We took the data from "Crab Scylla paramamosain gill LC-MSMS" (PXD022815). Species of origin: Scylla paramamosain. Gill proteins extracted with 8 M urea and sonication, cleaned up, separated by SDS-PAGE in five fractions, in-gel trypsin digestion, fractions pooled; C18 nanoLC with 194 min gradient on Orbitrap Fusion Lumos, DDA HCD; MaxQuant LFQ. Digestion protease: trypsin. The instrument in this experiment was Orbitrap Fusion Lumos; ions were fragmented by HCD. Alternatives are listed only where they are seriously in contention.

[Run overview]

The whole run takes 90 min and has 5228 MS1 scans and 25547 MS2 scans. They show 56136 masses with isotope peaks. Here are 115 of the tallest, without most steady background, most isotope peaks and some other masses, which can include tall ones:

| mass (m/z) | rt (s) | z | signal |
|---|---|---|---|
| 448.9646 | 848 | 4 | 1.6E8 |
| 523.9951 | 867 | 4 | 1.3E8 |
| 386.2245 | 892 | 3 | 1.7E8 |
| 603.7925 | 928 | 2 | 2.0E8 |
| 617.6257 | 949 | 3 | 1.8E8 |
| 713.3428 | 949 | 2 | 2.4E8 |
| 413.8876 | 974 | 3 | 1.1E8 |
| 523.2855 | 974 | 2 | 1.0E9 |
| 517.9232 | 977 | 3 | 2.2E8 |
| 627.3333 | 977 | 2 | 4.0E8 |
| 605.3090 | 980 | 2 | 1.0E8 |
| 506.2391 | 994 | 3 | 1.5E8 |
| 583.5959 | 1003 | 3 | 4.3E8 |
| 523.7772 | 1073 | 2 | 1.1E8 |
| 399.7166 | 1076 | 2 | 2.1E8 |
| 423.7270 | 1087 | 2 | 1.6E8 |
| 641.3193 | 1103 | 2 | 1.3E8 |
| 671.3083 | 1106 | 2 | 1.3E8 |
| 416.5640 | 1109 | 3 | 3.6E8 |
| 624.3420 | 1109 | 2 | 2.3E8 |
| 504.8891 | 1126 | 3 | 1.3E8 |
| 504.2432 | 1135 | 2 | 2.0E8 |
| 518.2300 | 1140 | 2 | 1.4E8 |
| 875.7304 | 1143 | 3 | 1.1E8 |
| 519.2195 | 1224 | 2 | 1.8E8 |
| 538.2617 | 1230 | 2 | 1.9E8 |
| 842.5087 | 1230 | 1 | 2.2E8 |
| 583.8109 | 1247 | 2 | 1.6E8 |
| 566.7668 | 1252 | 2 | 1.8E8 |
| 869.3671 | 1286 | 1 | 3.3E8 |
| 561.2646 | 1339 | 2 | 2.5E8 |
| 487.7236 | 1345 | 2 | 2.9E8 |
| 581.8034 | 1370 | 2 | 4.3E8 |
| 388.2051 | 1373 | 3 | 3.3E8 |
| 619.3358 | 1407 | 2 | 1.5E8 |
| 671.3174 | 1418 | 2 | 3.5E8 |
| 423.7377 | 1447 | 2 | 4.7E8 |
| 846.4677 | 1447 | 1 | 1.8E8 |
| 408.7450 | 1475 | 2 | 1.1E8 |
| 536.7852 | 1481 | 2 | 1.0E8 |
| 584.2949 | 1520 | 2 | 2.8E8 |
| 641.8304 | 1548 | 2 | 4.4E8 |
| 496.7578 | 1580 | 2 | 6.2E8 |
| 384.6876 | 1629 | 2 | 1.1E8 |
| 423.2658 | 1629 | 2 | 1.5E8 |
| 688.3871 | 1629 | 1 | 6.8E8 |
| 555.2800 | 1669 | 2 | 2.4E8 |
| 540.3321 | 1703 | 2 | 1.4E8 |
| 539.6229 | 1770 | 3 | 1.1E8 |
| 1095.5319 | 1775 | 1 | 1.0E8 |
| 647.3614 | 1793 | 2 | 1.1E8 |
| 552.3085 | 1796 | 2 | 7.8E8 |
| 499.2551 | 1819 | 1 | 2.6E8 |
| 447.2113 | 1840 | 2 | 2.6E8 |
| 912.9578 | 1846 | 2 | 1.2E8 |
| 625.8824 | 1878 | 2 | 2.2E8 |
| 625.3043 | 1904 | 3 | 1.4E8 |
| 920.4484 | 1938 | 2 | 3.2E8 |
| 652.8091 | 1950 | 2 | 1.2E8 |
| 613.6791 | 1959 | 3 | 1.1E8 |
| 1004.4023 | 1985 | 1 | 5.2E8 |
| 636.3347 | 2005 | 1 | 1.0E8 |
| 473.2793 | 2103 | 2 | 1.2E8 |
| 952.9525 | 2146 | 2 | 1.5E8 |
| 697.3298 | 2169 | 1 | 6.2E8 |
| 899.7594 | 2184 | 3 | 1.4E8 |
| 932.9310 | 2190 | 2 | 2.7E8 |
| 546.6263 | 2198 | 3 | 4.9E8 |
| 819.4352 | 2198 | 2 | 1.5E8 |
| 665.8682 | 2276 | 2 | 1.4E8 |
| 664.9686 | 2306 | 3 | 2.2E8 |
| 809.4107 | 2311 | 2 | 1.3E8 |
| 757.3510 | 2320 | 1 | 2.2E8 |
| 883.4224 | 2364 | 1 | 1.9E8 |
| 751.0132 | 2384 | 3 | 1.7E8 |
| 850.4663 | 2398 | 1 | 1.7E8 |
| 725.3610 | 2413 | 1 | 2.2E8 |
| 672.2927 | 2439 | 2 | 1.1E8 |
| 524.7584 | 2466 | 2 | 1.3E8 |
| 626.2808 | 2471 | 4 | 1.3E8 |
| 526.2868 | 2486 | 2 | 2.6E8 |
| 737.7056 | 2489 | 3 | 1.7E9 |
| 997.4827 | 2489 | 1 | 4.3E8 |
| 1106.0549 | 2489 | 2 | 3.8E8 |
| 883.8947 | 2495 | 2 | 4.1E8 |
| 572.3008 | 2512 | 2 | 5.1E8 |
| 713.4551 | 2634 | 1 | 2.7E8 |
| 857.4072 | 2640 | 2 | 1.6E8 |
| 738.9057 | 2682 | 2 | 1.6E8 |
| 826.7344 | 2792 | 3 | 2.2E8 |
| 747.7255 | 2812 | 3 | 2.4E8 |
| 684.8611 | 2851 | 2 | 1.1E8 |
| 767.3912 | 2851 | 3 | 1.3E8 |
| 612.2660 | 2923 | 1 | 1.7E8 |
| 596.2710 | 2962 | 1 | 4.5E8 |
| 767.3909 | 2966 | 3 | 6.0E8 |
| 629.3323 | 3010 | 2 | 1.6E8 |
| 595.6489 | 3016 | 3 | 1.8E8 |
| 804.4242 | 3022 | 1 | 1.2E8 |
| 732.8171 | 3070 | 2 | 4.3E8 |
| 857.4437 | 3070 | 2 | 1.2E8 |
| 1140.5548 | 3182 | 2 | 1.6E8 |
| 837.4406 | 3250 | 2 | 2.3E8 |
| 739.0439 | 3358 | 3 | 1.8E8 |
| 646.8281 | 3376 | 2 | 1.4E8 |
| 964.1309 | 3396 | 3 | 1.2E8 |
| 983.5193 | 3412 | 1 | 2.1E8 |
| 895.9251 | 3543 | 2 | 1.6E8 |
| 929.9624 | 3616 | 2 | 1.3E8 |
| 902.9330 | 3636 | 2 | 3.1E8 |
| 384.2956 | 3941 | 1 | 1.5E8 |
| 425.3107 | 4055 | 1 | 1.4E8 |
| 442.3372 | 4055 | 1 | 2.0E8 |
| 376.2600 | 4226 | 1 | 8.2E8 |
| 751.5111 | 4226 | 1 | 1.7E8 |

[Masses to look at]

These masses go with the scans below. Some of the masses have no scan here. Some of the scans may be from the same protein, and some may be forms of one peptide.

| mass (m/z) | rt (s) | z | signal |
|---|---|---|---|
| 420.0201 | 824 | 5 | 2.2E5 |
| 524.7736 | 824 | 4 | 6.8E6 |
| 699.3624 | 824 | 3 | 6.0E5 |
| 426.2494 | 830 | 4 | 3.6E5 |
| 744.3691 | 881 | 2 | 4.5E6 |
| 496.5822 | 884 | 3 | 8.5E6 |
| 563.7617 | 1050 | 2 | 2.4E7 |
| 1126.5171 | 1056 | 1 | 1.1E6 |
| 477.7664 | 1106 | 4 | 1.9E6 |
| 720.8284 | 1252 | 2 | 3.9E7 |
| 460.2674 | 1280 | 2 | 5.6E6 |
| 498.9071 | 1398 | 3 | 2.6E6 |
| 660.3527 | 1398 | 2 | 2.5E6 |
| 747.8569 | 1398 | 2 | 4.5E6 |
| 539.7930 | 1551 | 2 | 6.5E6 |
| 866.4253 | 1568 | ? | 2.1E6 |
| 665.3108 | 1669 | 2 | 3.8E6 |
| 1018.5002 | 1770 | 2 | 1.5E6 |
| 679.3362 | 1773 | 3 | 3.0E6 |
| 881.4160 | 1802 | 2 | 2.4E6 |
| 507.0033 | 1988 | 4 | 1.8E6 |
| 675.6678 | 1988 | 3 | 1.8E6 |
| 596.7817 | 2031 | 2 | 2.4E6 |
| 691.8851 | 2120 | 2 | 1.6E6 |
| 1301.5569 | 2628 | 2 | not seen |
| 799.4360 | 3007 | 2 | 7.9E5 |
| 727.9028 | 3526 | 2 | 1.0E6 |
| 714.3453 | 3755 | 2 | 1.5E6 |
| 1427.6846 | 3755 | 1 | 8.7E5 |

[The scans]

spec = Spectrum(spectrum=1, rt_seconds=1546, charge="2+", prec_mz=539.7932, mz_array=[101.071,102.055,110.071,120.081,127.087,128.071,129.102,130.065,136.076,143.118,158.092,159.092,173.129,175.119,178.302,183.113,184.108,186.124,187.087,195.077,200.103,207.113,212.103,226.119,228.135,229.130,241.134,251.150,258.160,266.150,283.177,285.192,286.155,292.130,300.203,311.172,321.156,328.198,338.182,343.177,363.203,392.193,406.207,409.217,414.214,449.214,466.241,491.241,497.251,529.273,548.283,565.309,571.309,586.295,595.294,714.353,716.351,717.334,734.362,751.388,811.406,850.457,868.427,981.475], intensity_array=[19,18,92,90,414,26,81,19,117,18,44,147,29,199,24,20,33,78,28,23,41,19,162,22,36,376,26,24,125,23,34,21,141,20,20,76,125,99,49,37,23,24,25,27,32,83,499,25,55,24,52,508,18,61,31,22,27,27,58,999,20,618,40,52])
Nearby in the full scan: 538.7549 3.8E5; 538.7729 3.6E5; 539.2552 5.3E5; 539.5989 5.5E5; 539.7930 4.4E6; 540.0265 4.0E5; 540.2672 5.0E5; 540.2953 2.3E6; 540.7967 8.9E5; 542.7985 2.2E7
Peak assignments: Imm-Y = 136.08; y1-NH3 = 158.09; Imm-W = 159.09; y1 = 175.12; b2-NH3 = 212.10; int(VGA) = 228.14; b2 = 229.13; int(VW-CO) = 258.16; int(VW) = 286.16; int(GAY) = 292.13; a3 = 300.20; b3-NH3 = 311.17; y2-NH3 = 321.16; b3 = 328.20; y2 = 338.18; int(WVG) = 343.18; y3-NH3 = 392.19; y3 = 409.22; int(WVGA) = 414.21; y4-NH3 = 449.21; y4 = 466.24; b4-NH3 = 497.25; y5-NH3 = 548.28; y5 = 565.31; y6-NH3 = 734.36; y6 = 751.39; y7 = 850.46
Best hit: GK[+43.0058]VWVGAYR
Estimated confidence: probable, 85%
Close rivals: [+43.0058]-GKVWVGAYR - outside chance, 5%
The site of the modification is ambiguous.

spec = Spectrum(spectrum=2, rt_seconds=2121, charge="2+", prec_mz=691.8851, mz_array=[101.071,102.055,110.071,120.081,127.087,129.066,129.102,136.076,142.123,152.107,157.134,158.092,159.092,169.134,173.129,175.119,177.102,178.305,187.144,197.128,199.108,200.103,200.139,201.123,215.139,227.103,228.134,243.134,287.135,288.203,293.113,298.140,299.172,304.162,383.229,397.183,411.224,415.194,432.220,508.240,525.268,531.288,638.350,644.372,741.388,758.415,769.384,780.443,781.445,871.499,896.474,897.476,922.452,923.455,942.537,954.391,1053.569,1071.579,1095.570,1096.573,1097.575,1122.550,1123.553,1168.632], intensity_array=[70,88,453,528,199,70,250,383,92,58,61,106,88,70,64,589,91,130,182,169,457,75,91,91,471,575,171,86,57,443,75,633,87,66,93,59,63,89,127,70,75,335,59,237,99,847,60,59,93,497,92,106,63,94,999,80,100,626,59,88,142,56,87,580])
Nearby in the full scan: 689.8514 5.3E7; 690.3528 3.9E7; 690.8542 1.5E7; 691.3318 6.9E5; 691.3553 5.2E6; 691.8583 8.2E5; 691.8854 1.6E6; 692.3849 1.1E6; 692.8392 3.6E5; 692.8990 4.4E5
Peak assignments: Imm-Q = 101.07; Imm-E = 102.06; y1-NH3 = 158.09; y1 = 175.12; a2 = 187.14; b2-H2O = 197.13; int(TP) = 199.11; int(IN-CO) = 200.14; b2 = 215.14; int(PE) = 227.10; int(IN) = 228.13; y2-NH3 = 287.14; int(PEA) = 298.14; int(AIN) = 299.17; y2 = 304.16; int(PEAI) = 411.22; y3-NH3 = 415.19; y3 = 432.22; int(PEAIN) = 525.27; y4 = 531.29; int(PEAINI) = 638.35; y5 = 644.37; y6-NH3 = 741.39; y6 = 758.42; y7 = 871.50; y8 = 942.54; y9-H2O = 1053.57; y9 = 1071.58; y10 = 1168.63
Best hit: LTPEAINIVQER
Estimated confidence: secure, 99%
Close rivals: none in contention

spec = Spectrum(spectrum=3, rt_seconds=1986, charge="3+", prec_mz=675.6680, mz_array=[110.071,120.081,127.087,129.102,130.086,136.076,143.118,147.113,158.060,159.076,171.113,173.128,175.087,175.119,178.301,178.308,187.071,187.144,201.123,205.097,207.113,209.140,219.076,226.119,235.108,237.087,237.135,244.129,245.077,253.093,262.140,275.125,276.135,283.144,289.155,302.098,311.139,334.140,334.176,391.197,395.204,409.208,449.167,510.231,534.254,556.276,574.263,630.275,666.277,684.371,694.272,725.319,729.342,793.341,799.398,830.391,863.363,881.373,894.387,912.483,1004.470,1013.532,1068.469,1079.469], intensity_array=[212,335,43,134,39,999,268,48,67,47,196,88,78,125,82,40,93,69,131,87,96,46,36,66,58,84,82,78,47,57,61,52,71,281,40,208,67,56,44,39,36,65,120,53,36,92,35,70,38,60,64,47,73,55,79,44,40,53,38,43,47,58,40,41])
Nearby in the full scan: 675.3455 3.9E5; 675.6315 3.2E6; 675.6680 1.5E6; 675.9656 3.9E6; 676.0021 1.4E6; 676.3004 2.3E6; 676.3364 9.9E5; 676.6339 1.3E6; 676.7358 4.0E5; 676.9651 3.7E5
Peak assignments: Imm-H = 110.07; Imm-F = 120.08; y1-H2O = 129.10; y1-NH3 = 130.09; y1 = 147.11; y2-H2O = 244.13; y2 = 262.14; y5-NH3 2+ = 334.18; y3-H2O = 391.20; b4 = 395.20; y3 = 409.21; b5 = 510.23; y4 = 556.28; y5 = 684.37; b7 = 725.32; y6 = 799.40; b9-H2O = 881.37; y7 = 912.48; y8 = 1013.53
Best hit: VSAHDTNSSLTIDKFFDK
Estimated confidence: secure, 99%
Close rivals: none in contention

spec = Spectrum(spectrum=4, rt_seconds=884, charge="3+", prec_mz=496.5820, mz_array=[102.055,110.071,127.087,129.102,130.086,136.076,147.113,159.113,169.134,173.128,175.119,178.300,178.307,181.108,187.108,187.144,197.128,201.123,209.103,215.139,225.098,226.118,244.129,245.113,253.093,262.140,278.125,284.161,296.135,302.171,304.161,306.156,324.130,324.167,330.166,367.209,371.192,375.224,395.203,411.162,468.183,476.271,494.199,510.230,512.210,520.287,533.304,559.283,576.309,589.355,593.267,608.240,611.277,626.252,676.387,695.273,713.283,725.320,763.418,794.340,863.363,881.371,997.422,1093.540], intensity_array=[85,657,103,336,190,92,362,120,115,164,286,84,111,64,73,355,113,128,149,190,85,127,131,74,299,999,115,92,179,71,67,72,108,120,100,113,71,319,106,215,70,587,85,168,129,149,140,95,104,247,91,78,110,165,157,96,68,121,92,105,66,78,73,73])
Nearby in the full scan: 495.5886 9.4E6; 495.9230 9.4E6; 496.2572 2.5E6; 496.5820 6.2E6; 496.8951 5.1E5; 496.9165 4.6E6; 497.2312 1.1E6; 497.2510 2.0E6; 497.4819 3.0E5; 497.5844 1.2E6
Compared with scan 3, this peptide measures about 537.26 Da lighter. Recurring here: that scan's b4, b5, b7, y1 and y2. Shifted by that mass: that scan's y7 to 375.22 (y3 here), y8 to 476.27 (y4 here).
Peak assignments: Imm-H = 110.07; y1-H2O = 129.10; y1-NH3 = 130.09; y1 = 147.11; a2 = 159.11; int(SL-CO) = 173.13; int(AH-CO) = 181.11; b2 = 187.11; int(LT-CO) = 187.14; int(LT-H2O) = 197.13; int(SL) = 201.12; int(AH) = 209.10; int(LT) = 215.14; int(HD-CO) = 225.10; y2-H2O = 244.13; y2-NH3 = 245.11; int(HD) = 253.09; y2 = 262.14; int(SAH-H2O) = 278.13; int(SLT-H2O) = 284.16; int(SAH) = 296.14; int(SLT) = 302.17; int(AHD) = 324.13; int(TID) = 330.17; a4 = 367.21; y3 = 375.22; b4 = 395.20; int(SAHD) = 411.16; int(HDTN) = 468.18; y4 = 476.27; b5 = 510.23; y5 = 589.36; b6-H2O = 593.27; b6 = 611.28; y6 = 676.39; b7 = 725.32; y7 = 763.42; b8-H2O = 794.34; b9-H2O = 881.37; y10 = 1093.54
Best hit: VSAHDTNSSLTIDK
Estimated confidence: secure, 98%
Close rivals: none in contention

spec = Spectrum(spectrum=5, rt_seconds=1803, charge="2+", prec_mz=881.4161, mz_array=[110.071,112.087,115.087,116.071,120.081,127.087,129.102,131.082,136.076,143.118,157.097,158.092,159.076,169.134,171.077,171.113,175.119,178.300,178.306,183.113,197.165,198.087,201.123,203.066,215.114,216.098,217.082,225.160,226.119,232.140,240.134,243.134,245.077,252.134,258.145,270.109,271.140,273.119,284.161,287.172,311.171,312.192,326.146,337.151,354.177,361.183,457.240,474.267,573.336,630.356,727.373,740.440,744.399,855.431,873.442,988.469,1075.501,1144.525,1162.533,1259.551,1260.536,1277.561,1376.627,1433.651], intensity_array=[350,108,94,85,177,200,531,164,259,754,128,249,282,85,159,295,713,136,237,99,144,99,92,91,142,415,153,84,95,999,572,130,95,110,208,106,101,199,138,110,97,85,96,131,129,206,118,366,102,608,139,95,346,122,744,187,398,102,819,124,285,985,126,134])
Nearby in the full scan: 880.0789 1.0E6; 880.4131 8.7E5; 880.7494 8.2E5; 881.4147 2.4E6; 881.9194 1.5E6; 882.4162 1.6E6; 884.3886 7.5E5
Peak assignments: Imm-R-NH3 = 112.09; int(GV-CO) = 129.10; int(SA-CO) = 131.08; a2 = 143.12; int(GV) = 157.10; y1-NH3 = 158.09; int(SA) = 159.08; b2 = 171.11; y1 = 175.12; int(IS-H2O) = 183.11; int(SAG-H2O) = 198.09; int(IS) = 201.12; int(N[+0.9840]S) = 203.07; y2-NH3 = 215.11; int(SAG) = 216.10; int(DE-CO) = 217.08; y2 = 232.14; b3-H2O = 240.13; int(LE) = 243.13; int(DE) = 245.08; b3 = 258.15; int(NGV) = 271.14; b4-H2O = 311.17; y3 = 361.18; y4-NH3 = 457.24; y4 = 474.27; y5 = 573.34; y6 = 630.36; y7-NH3 = 727.37; y7 = 744.40; y8-H2O = 855.43; y8 = 873.44; y9 = 988.47; y10 = 1075.50; y11-H2O = 1144.53; y11 = 1162.53; y12-H2O = 1259.55; y12-NH3 = 1260.54; y12 = 1277.56; y13 = 1376.63; y14 = 1433.65
Best hit: GISAGVN[+0.9840]SSDENGVLEGR
Estimated confidence: secure, 99%
Close rivals: none in contention

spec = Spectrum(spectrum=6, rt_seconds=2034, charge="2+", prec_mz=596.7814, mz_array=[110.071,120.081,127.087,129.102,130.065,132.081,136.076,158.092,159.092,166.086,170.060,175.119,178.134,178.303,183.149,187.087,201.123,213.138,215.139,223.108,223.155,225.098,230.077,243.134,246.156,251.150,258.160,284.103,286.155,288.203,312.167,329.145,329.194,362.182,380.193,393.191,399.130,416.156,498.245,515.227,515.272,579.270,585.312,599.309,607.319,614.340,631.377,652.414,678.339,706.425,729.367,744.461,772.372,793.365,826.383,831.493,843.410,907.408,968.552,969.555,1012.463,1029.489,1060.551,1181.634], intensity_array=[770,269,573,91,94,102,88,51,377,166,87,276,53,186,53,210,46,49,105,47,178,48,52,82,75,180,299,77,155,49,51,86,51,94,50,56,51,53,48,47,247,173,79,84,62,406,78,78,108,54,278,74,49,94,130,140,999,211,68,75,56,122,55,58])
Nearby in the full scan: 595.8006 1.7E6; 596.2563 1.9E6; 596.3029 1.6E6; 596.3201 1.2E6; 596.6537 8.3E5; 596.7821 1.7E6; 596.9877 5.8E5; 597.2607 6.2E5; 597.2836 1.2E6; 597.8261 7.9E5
Peak assignments: y1-NH3 = 158.09; Imm-W = 159.09; y1 = 175.12; y2 = 246.16; a2 = 258.16; b2 = 286.16; int(NDV) = 329.15; y3-CH4SO = 329.19; y3 = 393.19; int(WND) = 416.16; b4 = 515.23; y4-CH4SO = 515.27; y4 = 579.27; y5-CH4SO = 614.34; y5 = 678.34; y6-CH4SO = 729.37; y6 = 793.37; y7-CH4SO = 843.41; y7 = 907.41; y8-CH4SO = 1029.49
Best hit: VWNDVWM[+15.9949]AR
Estimated confidence: secure, 99%
Close rivals: none in contention

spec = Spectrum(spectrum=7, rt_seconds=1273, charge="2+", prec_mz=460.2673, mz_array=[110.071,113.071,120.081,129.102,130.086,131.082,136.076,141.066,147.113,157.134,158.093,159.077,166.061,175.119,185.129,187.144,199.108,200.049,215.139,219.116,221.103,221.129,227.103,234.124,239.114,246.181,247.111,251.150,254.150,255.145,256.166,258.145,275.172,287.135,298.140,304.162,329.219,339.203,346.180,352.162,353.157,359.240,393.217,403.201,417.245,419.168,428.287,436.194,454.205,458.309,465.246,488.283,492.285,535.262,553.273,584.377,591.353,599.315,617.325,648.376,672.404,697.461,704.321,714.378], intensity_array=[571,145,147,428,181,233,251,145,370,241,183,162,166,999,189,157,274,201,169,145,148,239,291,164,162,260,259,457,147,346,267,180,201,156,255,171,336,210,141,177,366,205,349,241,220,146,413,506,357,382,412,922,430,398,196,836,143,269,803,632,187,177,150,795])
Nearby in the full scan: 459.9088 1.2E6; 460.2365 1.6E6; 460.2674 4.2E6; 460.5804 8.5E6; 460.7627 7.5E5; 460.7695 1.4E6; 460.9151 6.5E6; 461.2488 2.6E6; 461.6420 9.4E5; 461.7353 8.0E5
Peak assignments: y1-H2O = 129.10; y1-NH3 = 130.09; a2 = 131.08; b2-H2O = 141.07; y1 = 147.11; b2 = 159.08; y2 = 246.18; b3-H2O = 254.15; y3-CH4SO = 329.22; y3 = 393.22; y4-CH4SO = 428.29; y4 = 492.29; y6-CH4SO = 584.38; y5 = 591.35; y6 = 648.38; y7-CH4SO = 697.46
Best hit: GTLGVVM[+15.9949]VK
Estimated confidence: secure, 99%
Close rivals: none in contention

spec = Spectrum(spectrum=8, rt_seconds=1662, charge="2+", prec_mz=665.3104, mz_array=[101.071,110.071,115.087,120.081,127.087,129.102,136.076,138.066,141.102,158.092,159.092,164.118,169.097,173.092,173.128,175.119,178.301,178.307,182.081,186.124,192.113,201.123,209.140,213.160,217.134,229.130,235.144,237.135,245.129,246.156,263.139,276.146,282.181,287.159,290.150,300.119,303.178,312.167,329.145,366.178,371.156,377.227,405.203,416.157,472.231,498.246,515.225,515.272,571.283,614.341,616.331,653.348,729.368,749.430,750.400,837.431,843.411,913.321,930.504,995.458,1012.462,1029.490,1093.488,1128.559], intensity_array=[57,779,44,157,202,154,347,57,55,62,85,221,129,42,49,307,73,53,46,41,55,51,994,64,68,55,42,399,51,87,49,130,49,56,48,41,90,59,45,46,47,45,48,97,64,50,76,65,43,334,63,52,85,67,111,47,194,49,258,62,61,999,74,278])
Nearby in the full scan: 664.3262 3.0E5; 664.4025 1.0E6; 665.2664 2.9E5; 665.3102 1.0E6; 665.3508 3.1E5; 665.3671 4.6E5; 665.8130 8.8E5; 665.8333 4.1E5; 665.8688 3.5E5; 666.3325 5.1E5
Peak assignments: Imm-H = 110.07; y1-NH3 = 158.09; Imm-W = 159.09; y1 = 175.12; a2 = 209.14; y2-NH3 = 229.13; b2 = 237.14; y2 = 246.16; int(NDV) = 329.15; b3-H2O = 405.20; int(WND) = 416.16; int(VWND) = 515.23; y4-CH4SO = 515.27; y5-CH4SO = 614.34; y6-CH4SO = 729.37; y7-CH4SO = 843.41; y8-CH4SO = 1029.49; y8 = 1093.49; y9-CH4SO = 1128.56
Best hit: HVWNDVWM[+15.9949]AR
Estimated confidence: uncertain, 40%
Close rivals: none in contention

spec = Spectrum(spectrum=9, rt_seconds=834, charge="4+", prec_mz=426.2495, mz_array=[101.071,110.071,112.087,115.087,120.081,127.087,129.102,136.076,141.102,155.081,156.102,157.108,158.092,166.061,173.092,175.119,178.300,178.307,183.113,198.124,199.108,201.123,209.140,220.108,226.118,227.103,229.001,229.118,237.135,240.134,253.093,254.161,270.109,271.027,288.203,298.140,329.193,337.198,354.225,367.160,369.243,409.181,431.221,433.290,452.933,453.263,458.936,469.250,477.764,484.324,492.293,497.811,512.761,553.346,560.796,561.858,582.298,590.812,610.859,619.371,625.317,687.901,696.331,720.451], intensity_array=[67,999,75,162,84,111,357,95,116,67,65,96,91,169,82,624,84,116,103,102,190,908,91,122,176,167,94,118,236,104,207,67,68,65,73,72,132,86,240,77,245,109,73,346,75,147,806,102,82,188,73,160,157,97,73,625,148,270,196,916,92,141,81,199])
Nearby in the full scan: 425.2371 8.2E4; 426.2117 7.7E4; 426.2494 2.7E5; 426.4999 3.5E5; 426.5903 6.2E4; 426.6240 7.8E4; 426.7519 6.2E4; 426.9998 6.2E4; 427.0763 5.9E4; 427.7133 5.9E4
Peak assignments: Imm-H = 110.07; Imm-R-NH3 = 112.09; y1-H2O = 157.11; y1-NH3 = 158.09; y1 = 175.12; a2 = 201.12; int(VH-CO) = 209.14; b2 = 229.12; int(VH) = 237.14; int(HD) = 253.09; int(PR) = 254.16; y2 = 288.20; y6 2+ = 369.24; y7 2+ = 433.29; y11 3+ = 458.94; y4 = 484.32; y8 2+ = 497.81; y9-NH3 2+ = 553.35; y9 2+ = 561.86; y10-NH3 2+ = 610.86; y10 2+ = 619.37; y11 2+ = 687.90; y6-NH3 = 720.45
Best hit: DLVHDKEKPRPVLR
Estimated confidence: secure, 99%
Close rivals: none in contention

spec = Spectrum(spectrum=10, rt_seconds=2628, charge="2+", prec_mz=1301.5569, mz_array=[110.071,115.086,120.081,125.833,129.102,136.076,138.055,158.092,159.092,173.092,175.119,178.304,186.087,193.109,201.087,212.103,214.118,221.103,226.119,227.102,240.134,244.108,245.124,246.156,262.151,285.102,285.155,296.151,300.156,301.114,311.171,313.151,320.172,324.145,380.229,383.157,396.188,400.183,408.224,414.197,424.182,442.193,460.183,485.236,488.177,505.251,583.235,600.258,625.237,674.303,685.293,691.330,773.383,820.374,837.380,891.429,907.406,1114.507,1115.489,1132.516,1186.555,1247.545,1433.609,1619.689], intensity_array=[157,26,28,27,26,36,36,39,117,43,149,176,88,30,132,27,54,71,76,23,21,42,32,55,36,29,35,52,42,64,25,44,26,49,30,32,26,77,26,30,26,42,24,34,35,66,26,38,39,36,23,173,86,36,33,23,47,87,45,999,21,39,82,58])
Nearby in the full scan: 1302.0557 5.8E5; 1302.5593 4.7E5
Peak assignments: Imm-H = 110.07; y1-NH3 = 158.09; Imm-W = 159.09; a2 = 173.09; y1 = 175.12; int(NA) = 186.09; b2 = 201.09; int(VN) = 214.12; int(PQ) = 226.12; int(WG) = 244.11; y2-NH3 = 245.12; y2 = 262.15; int(M[+15.9949]H) = 285.10; int(VNA) = 285.16; int(HW-CO) = 296.15; b3 = 300.16; int(NAD) = 301.11; int(PQS) = 313.15; int(HW) = 324.15; b4-H2O = 396.19; int(VNAD) = 400.18; b4 = 414.20; int(PQSE) = 442.19; int(SEWG) = 460.18; b5 = 485.24; int(WGED) = 488.18; y4 = 505.25; b6-NH3 = 583.24; b6 = 600.26; y5-NH3 = 674.30; int(PQSEWG) = 685.29; y5 = 691.33; y6 = 820.37; y7 = 907.41; y9-H2O = 1114.51; y9-NH3 = 1115.49; y9 = 1132.52; y10 = 1247.55; y12 = 1433.61; y13 = 1619.69
Best hit: AEVNADVM[+15.9949]HWGEDPQSEWGWSR
Estimated confidence: secure, 99%
Close rivals: none in contention

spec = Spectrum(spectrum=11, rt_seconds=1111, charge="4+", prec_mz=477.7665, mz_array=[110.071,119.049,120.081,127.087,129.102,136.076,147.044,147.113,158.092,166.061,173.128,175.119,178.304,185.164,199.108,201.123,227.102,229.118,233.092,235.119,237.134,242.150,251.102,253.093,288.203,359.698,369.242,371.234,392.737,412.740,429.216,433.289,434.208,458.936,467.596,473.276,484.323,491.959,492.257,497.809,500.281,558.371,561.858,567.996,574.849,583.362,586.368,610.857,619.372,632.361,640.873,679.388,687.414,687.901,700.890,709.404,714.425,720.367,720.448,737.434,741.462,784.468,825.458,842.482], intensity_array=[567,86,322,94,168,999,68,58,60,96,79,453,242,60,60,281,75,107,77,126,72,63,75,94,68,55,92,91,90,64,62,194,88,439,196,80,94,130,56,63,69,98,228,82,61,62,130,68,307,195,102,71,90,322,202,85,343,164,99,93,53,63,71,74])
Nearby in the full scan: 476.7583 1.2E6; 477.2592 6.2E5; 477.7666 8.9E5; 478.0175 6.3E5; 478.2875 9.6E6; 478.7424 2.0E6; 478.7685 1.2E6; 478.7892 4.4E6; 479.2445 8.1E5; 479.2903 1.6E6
Peak assignments: none
Best hit: unknown

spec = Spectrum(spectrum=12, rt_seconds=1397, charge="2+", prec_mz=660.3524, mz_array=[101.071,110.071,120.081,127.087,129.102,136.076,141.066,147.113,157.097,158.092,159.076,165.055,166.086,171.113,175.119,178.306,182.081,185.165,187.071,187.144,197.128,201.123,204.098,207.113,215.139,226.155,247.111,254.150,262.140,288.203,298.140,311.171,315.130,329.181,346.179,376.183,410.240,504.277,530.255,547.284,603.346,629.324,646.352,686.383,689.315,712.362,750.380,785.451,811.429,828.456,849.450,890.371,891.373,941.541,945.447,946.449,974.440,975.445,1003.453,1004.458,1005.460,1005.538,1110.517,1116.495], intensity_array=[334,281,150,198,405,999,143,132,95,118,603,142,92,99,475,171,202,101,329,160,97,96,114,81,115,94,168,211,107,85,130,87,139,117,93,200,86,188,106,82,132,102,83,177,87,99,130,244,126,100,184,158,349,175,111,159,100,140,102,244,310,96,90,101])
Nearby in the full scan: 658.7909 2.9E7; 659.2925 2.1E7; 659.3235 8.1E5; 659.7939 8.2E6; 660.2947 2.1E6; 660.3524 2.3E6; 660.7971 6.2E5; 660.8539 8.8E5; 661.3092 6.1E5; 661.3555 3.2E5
Peak assignments: none
Best hit: unassigned

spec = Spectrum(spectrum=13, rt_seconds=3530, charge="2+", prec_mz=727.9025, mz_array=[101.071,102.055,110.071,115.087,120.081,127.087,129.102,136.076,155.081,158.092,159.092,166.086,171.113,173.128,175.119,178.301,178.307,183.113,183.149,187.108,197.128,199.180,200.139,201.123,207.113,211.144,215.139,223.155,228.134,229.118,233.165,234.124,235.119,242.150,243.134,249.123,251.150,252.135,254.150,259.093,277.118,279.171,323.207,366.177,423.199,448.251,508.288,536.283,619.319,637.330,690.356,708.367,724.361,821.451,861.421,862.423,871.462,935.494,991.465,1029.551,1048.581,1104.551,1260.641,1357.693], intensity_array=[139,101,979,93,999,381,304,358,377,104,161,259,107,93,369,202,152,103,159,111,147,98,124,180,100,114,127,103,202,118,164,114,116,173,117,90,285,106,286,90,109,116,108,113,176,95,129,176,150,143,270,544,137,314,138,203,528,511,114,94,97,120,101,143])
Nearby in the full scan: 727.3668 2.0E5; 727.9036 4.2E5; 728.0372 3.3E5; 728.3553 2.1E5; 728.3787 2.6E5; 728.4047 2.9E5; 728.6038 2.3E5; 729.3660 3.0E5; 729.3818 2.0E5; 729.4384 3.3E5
Peak assignments: Imm-Q = 101.07; Imm-H = 110.07; Imm-F = 120.08; y1 = 166.09; int(GL) = 171.11; int(LT-H2O) = 197.13; int(LN-CO) = 200.14; int(LT) = 215.14; a2 = 223.16; int(LN) = 228.13; int(LQ) = 242.15; b2 = 251.15; y2 = 279.17; b3 = 366.18; b4 = 423.20; a5 = 508.29; b5 = 536.28; b6-H2O = 619.32; b6 = 637.33; b7-H2O = 690.36; b7 = 708.37; b8 = 821.45; b9 = 935.49; b10 = 1048.58
Best hit: LHDGLTALNLQLF
Estimated confidence: secure, 99%
Close rivals: none in contention

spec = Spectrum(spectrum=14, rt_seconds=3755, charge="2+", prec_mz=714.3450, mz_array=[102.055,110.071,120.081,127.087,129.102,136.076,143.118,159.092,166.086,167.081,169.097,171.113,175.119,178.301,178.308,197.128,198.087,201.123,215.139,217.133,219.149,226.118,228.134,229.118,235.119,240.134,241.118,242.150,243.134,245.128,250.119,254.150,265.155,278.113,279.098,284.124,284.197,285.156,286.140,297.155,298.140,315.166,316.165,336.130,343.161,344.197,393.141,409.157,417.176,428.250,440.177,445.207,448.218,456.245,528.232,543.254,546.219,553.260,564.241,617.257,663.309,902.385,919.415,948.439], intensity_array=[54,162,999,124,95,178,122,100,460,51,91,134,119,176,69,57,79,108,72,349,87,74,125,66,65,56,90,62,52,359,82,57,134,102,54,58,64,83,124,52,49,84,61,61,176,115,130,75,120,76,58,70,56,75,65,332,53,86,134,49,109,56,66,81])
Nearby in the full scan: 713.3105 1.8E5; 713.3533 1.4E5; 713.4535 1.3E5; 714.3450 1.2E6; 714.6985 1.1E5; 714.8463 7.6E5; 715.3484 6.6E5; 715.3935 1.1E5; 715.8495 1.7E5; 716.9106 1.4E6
Peak assignments: Imm-F = 120.08; Imm-Y = 136.08; y1 = 166.09; y2 = 265.16; int(DAP) = 284.12; int(IGL) = 284.20; int(GLN) = 285.16; b3 = 286.14; a4 = 315.17; int(APF) = 316.17; b4 = 343.16; int(PFV) = 344.20; int(NYD) = 393.14; a5 = 428.25; int(GLNY) = 448.22; b5 = 456.25; b6-NH3 = 553.26; b9-NH3 = 902.39; b9 = 919.42
Best hit: GDIGLNYDAPFVF
Estimated confidence: secure, 99%
Close rivals: none in contention

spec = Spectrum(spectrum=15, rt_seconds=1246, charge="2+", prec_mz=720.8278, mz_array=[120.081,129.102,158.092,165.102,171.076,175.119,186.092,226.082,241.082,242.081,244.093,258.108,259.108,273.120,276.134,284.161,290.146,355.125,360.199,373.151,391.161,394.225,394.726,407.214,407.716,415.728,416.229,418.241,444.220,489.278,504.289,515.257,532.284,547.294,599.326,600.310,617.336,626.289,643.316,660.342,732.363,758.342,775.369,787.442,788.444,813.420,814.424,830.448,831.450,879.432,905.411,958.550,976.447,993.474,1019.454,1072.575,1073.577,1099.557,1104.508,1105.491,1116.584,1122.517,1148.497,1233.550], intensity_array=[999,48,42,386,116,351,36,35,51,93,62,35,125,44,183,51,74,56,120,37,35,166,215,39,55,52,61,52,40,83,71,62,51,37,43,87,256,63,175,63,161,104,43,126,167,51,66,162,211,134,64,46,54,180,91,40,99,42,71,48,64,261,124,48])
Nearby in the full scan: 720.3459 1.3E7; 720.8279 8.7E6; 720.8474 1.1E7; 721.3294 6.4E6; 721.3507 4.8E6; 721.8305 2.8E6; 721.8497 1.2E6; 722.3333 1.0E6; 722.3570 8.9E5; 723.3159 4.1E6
Peak assignments: none
Best hit: unknown

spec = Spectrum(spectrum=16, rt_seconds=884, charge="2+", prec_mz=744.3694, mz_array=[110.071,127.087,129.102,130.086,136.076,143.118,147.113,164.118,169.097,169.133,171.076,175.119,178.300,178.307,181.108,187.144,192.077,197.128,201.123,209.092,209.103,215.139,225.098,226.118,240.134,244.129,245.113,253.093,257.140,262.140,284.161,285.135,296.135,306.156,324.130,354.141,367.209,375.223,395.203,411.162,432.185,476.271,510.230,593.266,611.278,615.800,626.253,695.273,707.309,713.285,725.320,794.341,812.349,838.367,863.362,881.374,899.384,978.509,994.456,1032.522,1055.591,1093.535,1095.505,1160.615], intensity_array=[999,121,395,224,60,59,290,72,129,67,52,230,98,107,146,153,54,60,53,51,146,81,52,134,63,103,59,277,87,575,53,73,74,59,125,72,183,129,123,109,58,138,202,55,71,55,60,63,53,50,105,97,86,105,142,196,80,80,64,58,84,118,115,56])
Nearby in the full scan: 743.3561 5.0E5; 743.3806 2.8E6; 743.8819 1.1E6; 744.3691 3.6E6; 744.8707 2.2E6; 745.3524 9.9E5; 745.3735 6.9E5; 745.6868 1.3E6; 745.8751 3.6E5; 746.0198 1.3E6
The same neutral mass as scan 4, in a different charge state and at about the same time. The peaks in common include scan 4's b5, b6, b7, y1, y2, y3, y4 and y10.
Peak assignments: Imm-H = 110.07; y1-H2O = 129.10; y1-NH3 = 130.09; y1 = 147.11; b2-H2O = 169.10; int(AH-CO) = 181.11; int(LT-CO) = 187.14; int(LT-H2O) = 197.13; int(SL) = 201.12; int(AH) = 209.10; int(LT) = 215.14; int(HD-CO) = 225.10; b3-H2O = 240.13; y2-H2O = 244.13; y2-NH3 = 245.11; int(HD) = 253.09; y2 = 262.14; int(SAH) = 296.14; int(AHD) = 324.13; int(HDT) = 354.14; a4 = 367.21; y3 = 375.22; b4 = 395.20; int(SAHD) = 411.16; y4 = 476.27; b5 = 510.23; b6-H2O = 593.27; b6 = 611.28; y11 2+ = 615.80; b7-H2O = 707.31; b7 = 725.32; b8-H2O = 794.34; b8 = 812.35; b9-H2O = 881.37; b9 = 899.38; y9 = 978.51; b10-H2O = 994.46; y10 = 1093.54; b11-H2O = 1095.51
Best hit: VSAHDTNSSLTIDK
Estimated confidence: secure, 99%
Close rivals: none in contention

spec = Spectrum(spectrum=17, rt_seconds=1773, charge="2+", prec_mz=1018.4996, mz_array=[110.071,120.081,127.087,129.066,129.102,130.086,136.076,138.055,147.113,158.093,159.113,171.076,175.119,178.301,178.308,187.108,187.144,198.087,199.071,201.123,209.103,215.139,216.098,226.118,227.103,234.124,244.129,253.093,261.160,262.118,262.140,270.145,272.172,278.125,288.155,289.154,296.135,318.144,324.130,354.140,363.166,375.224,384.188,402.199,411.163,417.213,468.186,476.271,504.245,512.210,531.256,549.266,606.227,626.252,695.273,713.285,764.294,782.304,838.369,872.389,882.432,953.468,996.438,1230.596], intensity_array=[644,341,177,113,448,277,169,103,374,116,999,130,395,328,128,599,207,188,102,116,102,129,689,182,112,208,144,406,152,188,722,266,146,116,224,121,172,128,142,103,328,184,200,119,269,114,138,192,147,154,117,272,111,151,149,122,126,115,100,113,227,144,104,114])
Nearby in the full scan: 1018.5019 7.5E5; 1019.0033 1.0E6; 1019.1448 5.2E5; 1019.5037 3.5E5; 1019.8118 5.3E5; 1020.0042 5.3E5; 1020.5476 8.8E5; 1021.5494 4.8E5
Against scan 16, this peptide measures about 548.26 Da heavier. The peaks in common include scan 16's y1, y2, y3 and y4.
Peak assignments: Imm-H = 110.07; Imm-F = 120.08; y1-H2O = 129.10; y1-NH3 = 130.09; y1 = 147.11; a2 = 159.11; b2 = 187.11; int(LT-CO) = 187.14; int(TN-H2O) = 198.09; int(VT) = 201.12; int(AH) = 209.10; int(LT) = 215.14; int(TN) = 216.10; int(NF-CO) = 234.12; y2-H2O = 244.13; int(HD) = 253.09; int(NF) = 262.12; y2 = 262.14; b3-H2O = 270.15; int(SAH-H2O) = 278.13; b3 = 288.16; int(SAH) = 296.14; int(AHD) = 324.13; int(HDT) = 354.14; int(TNF) = 363.17; y3 = 375.22; b4-H2O = 384.19; b4 = 402.20; int(SAHD) = 411.16; int(HDTN) = 468.19; y4 = 476.27; b5-H2O = 531.26; b5 = 549.27; y11 = 1230.60
Best hit: SVTNFVSAHDTNSSLTIDK
Estimated confidence: secure, 99%
Close rivals: none in contention

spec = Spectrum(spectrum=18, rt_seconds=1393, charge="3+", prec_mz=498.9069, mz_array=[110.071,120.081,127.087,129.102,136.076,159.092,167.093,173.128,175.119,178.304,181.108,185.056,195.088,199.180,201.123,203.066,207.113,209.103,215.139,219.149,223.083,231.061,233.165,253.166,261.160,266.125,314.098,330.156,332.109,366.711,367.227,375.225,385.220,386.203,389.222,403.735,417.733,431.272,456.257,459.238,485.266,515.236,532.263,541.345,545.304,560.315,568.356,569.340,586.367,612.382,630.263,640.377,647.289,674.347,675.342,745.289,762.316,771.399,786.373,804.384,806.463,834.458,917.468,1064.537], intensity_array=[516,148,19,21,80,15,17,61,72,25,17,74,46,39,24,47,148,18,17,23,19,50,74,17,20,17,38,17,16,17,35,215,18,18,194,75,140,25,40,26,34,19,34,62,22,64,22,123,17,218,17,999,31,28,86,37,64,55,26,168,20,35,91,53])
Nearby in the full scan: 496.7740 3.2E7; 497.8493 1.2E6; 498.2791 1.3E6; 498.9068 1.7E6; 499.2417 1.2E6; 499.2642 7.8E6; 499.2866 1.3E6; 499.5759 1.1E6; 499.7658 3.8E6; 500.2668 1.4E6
Peak assignments: Imm-F = 120.08; y1 = 175.12; a2 = 203.07; b2 = 231.06; b3-H2O = 314.10; b3 = 332.11; y3 = 431.27; y7 2+ = 459.24; y4 = 560.32; y5 = 675.34; y6-H2O = 786.37; y6 = 804.38; y7 = 917.47; y8 = 1064.54
Best hit: DDTVFLEDEQKR
Estimated confidence: secure, 99%
Close rivals: none in contention

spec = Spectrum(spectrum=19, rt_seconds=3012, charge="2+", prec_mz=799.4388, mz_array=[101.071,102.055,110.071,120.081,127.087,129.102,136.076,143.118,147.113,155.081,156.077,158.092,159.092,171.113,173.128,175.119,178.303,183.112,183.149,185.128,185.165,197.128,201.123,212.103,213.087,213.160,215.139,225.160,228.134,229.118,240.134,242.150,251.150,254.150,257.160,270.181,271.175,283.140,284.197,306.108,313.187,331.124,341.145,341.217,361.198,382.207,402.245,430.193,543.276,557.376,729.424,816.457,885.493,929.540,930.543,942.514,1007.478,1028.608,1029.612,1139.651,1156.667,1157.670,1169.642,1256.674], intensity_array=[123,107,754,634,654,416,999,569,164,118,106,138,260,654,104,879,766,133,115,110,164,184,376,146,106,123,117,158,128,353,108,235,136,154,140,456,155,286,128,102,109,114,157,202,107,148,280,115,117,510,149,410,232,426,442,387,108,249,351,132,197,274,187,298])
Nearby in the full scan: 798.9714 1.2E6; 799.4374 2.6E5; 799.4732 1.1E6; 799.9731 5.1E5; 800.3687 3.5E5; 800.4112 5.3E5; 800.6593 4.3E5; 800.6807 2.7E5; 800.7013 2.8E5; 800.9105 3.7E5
Peak assignments: Imm-E = 102.06; y1-NH3 = 158.09; Imm-W = 159.09; y1 = 175.12; a2 = 201.12; b2 = 229.12; y2 = 361.20; b6 = 543.28; y8 = 885.49; y9 = 942.51; y12 = 1169.64; y13 = 1256.67
Best hit: VEISGGLGPSAGLVWR
Estimated confidence: secure, 99%
Close rivals: none in contention

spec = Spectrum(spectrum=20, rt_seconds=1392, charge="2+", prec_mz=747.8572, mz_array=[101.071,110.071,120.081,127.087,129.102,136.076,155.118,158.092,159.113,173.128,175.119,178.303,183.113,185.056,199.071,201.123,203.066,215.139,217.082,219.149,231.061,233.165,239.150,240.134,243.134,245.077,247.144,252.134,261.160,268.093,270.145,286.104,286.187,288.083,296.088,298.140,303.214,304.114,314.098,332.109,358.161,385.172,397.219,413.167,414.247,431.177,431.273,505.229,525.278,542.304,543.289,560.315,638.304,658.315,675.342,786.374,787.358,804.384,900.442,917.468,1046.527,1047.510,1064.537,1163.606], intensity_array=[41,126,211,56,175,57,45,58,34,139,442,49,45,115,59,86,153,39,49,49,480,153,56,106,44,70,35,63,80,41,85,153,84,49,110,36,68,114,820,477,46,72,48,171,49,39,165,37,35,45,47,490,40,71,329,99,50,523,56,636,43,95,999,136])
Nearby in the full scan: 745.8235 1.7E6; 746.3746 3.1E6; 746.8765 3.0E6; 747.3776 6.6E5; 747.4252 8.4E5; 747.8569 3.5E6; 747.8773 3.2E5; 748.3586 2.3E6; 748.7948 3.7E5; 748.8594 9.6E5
The same neutral mass as scan 18, at another charge and at about the same time. Recurring here: that scan's b3, y1, y3, y4, y5, y6, y7 and y8.
Peak assignments: Imm-Q = 101.07; Imm-F = 120.08; y1-NH3 = 158.09; int(TV-CO) = 173.13; y1 = 175.12; int(TV-H2O) = 183.11; int(DT-H2O) = 199.07; int(TV) = 201.12; a2 = 203.07; int(LE-CO) = 215.14; int(DT) = 217.08; int(VF-CO) = 219.15; b2 = 231.06; int(FL-CO) = 233.17; int(LE) = 243.13; int(ED) = 245.08; int(VF) = 247.14; int(FL) = 261.16; y2-NH3 = 286.19; y2 = 303.21; a3 = 304.11; b3-H2O = 314.10; b3 = 332.11; int(LED) = 358.16; b4-H2O = 413.17; y3-NH3 = 414.25; b4 = 431.18; y3 = 431.27; int(FLED) = 505.23; y4-H2O = 542.30; y4-NH3 = 543.29; y4 = 560.32; y5-NH3 = 658.32; y5 = 675.34; y6-H2O = 786.37; y6-NH3 = 787.36; y6 = 804.38; y7-NH3 = 900.44; y7 = 917.47; y8-H2O = 1046.53; y8-NH3 = 1047.51; y8 = 1064.54; y9 = 1163.61
Best hit: DDTVFLEDEQKR
Estimated confidence: secure, 99%
Close rivals: none in contention

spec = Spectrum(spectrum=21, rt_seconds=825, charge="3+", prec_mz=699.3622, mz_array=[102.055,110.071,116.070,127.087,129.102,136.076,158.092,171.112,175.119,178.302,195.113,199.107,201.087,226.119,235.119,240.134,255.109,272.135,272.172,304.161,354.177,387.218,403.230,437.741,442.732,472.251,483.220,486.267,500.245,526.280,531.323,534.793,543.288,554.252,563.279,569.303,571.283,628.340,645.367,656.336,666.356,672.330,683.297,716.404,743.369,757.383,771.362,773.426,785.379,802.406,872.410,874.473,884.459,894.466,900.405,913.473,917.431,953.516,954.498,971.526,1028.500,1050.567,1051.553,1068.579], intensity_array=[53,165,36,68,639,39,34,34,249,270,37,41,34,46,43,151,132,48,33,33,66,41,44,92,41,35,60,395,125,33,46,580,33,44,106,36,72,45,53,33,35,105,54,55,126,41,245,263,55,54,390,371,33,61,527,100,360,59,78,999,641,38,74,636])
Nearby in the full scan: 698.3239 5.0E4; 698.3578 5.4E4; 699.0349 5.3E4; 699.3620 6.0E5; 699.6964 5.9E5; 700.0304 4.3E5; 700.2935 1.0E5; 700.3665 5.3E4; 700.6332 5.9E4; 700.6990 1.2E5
Peak assignments: Imm-E = 102.06; y1-NH3 = 158.09; int(PT-CO) = 171.11; y1 = 175.12; int(PP) = 195.11; int(PT) = 199.11; int(EA) = 201.09; b2-NH3 = 255.11; b2 = 272.14; y2 = 304.16; b3-NH3 = 354.18; y7 2+ = 387.22; y3 = 403.23; y8 2+ = 437.74; a4 = 472.25; b4-NH3 = 483.22; y9 2+ = 486.27; b4 = 500.25; y10-NH3 2+ = 526.28; y4 = 531.32; y10 2+ = 534.79; a5 = 543.29; b5-NH3 = 554.25; b10 2+ = 563.28; int(PTGANK) = 569.30; b5 = 571.28; y5-NH3 = 628.34; y5 = 645.37; b6-NH3 = 683.30; y6 = 716.40; a7 = 743.37; b7 = 771.36; y7 = 773.43; a8 = 872.41; y8 = 874.47; b8 = 900.41; y9-H2O = 953.52; y9-NH3 = 954.50; y9 = 971.53; b9 = 1028.50; y10-H2O = 1050.57; y10-NH3 = 1051.55; y10 = 1068.58
Best hit: DRVEAEAEKPPTGANKVER
Estimated confidence: secure, 99%
Close rivals: none in contention

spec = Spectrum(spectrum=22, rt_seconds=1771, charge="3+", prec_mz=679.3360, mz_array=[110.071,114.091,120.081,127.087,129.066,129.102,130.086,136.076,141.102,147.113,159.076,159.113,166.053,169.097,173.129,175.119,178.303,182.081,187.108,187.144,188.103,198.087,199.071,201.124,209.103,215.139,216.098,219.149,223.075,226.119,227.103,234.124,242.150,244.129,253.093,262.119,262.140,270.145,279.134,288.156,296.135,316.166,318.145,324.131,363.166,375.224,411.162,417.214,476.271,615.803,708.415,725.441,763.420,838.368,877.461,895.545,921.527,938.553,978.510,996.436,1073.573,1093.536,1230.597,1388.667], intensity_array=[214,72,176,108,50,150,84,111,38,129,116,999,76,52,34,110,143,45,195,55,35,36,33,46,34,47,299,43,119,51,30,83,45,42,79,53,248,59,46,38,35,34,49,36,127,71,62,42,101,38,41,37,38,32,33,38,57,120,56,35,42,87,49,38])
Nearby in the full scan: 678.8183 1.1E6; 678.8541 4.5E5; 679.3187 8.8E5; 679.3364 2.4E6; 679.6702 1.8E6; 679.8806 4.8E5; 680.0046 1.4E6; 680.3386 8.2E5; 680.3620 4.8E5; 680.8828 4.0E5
Same neutral mass as scan 17, in a different charge state and at about the same time. The peaks in common include that scan's b2, b3, y1, y2, y3, y4 and y11.
Peak assignments: Imm-H = 110.07; Imm-F = 120.08; y1-H2O = 129.10; y1-NH3 = 130.09; y1 = 147.11; int(SA) = 159.08; a2 = 159.11; b2-H2O = 169.10; int(VT-CO) = 173.13; b2 = 187.11; int(LT-CO) = 187.14; int(TN-CO) = 188.10; int(TN-H2O) = 198.09; int(VT) = 201.12; int(AH) = 209.10; int(LT) = 215.14; int(TN) = 216.10; int(NF-CO) = 234.12; y2-H2O = 244.13; int(HD) = 253.09; int(NF) = 262.12; y2 = 262.14; b3-H2O = 270.15; b3 = 288.16; int(SAH) = 296.14; int(AHD) = 324.13; int(TNF) = 363.17; y3 = 375.22; int(SAHD) = 411.16; y4 = 476.27; y11 2+ = 615.80; y7 = 763.42; y8 = 877.46; y9 = 978.51; y10 = 1093.54; y11 = 1230.60; y13 = 1388.67
Best hit: SVTNFVSAHDTNSSLTIDK
Estimated confidence: secure, 98%
Close rivals: none in contention

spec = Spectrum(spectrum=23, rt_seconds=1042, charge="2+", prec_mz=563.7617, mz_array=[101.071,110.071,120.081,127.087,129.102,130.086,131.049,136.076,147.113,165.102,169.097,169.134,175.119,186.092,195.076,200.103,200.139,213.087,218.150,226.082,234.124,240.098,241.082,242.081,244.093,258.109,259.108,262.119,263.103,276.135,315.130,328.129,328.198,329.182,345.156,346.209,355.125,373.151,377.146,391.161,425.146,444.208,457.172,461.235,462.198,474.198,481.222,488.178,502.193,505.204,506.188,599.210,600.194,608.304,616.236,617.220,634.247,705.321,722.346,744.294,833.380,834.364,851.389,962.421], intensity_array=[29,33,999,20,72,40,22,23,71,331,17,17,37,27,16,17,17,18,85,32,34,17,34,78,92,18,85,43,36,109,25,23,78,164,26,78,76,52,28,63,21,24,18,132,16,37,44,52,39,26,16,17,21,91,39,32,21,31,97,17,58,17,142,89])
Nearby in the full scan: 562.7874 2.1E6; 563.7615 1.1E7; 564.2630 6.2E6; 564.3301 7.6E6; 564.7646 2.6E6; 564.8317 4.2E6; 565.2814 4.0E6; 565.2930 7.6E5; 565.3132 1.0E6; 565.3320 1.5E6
Peak assignments: Imm-Q = 101.07; Imm-F = 120.08; y1-H2O = 129.10; y1-NH3 = 130.09; y1 = 147.11; int(QA) = 200.10; y2-H2O = 200.14; y2 = 218.15; int(EN-H2O) = 226.08; int(NF-CO) = 234.12; int(QE-H2O) = 240.10; int(EN) = 244.09; int(QE) = 258.11; b2-NH3 = 259.11; int(NF) = 262.12; int(FD) = 263.10; b2 = 276.14; int(DQA) = 315.13; y3-H2O = 328.20; y3-NH3 = 329.18; y3 = 346.21; int(ENF-H2O) = 373.15; int(NFD) = 377.15; int(ENF) = 391.16; y4-NH3 = 444.21; y4 = 461.24; int(FDQA) = 462.20; y8-H2O 2+ = 481.22; b4-NH3 = 502.19; int(NFDQ) = 505.20; int(ENFD) = 506.19; y5 = 608.30; y6-NH3 = 705.32; y6 = 722.35; y7-H2O = 833.38; y7-NH3 = 834.36; y7 = 851.39; y8-NH3 = 962.42
Best hit: FQENFDQAK
Estimated confidence: secure, 99%
Close rivals: none in contention

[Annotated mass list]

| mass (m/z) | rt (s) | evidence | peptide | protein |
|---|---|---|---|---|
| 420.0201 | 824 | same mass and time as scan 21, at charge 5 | DRVEAEAEKPPTGANKVER | protein-glutamine gamma-glutamyltransferase (A0AAW0T978) |
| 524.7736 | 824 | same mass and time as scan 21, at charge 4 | DRVEAEAEKPPTGANKVER | protein-glutamine gamma-glutamyltransferase (A0AAW0T978) |
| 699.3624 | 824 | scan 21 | DRVEAEAEKPPTGANKVER | protein-glutamine gamma-glutamyltransferase (A0AAW0T978) |
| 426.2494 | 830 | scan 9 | DLVHDKEKPRPVLR | protein-glutamine gamma-glutamyltransferase (A0AAW0T978) |
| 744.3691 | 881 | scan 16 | VSAHDTNSSLTIDK | protein-glutamine gamma-glutamyltransferase (A0AAW0T978) |
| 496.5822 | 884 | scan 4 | VSAHDTNSSLTIDK | protein-glutamine gamma-glutamyltransferase (A0AAW0T978) |
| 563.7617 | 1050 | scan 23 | FQENFDQAK | protein-glutamine gamma-glutamyltransferase (A0AAW0T978) |
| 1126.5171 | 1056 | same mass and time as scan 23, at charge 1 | FQENFDQAK | protein-glutamine gamma-glutamyltransferase (A0AAW0T978) |
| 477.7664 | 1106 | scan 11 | not assigned | - |
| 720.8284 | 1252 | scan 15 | not assigned | - |
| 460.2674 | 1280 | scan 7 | GTLGVVM[+15.9949]VK | protein-glutamine gamma-glutamyltransferase (A0AAW0T978) |
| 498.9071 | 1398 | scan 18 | DDTVFLEDEQKR | protein-glutamine gamma-glutamyltransferase (A0AAW0T978) |
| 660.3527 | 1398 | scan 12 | not assigned | - |
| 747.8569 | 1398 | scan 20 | DDTVFLEDEQKR | protein-glutamine gamma-glutamyltransferase (A0AAW0T978) |
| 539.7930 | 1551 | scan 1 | GK[+43.0058]VWVGAYR (site uncertain) | protein-glutamine gamma-glutamyltransferase (A0AAW0T978) |
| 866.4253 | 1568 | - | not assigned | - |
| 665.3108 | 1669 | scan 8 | HVWNDVWM[+15.9949]AR (only a guess) | protein-glutamine gamma-glutamyltransferase (A0AAW0T978), if the peptide is right |
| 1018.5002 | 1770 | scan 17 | SVTNFVSAHDTNSSLTIDK | protein-glutamine gamma-glutamyltransferase (A0AAW0T978) |
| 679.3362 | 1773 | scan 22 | SVTNFVSAHDTNSSLTIDK | protein-glutamine gamma-glutamyltransferase (A0AAW0T978) |
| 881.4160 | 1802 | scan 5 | GISAGVN[+0.9840]SSDENGVLEGR | protein-glutamine gamma-glutamyltransferase (A0AAW0T978) |
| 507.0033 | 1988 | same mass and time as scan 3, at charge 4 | VSAHDTNSSLTIDKFFDK | protein-glutamine gamma-glutamyltransferase (A0AAW0T978) |
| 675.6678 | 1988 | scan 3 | VSAHDTNSSLTIDKFFDK | protein-glutamine gamma-glutamyltransferase (A0AAW0T978) |
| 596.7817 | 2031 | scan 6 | VWNDVWM[+15.9949]AR | protein-glutamine gamma-glutamyltransferase (A0AAW0T978) |
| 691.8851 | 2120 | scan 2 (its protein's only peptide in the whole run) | LTPEAINIVQER | Eukaryotic translation initiation factor 3 subunit H (A0AAW0US50) (rests on one peptide) |
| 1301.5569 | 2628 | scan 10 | AEVNADVM[+15.9949]HWGEDPQSEWGWSR | protein-glutamine gamma-glutamyltransferase (A0AAW0T978) |
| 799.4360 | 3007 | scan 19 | VEISGGLGPSAGLVWR | Alanine--glyoxylate aminotransferase (A0AAW0UW73) |
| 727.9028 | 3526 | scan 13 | LHDGLTALNLQLF | Alanine--glyoxylate aminotransferase (A0AAW0UW73) |
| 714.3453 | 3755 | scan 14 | GDIGLNYDAPFVF | protein-glutamine gamma-glutamyltransferase (A0AAW0T978) |
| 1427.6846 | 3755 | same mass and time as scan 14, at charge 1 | GDIGLNYDAPFVF | protein-glutamine gamma-glutamyltransferase (A0AAW0T978) |

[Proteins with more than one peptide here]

- Scans 1, 3, 4, 5, 6, 7, 9, 10, 14, 16, 17, 18, 20, 21, 22 and 23: 13 peptides of protein-glutamine gamma-glutamyltransferase (O3P69_015979, A0AAW0T978). These scans cover residues 29-47, 65-78, 89-97, 115-123, 197-208, 217-225, 268-285, 342-364, 386-394 and 432-466 of its 751 residues. Scan 8 may belong here too.
- Scans 13 and 19: 2 peptides of Alanine--glyoxylate aminotransferase (O3P69_000504, A0AAW0UW73). These scans cover residues 293-305 and 340-355 of its 389 residues.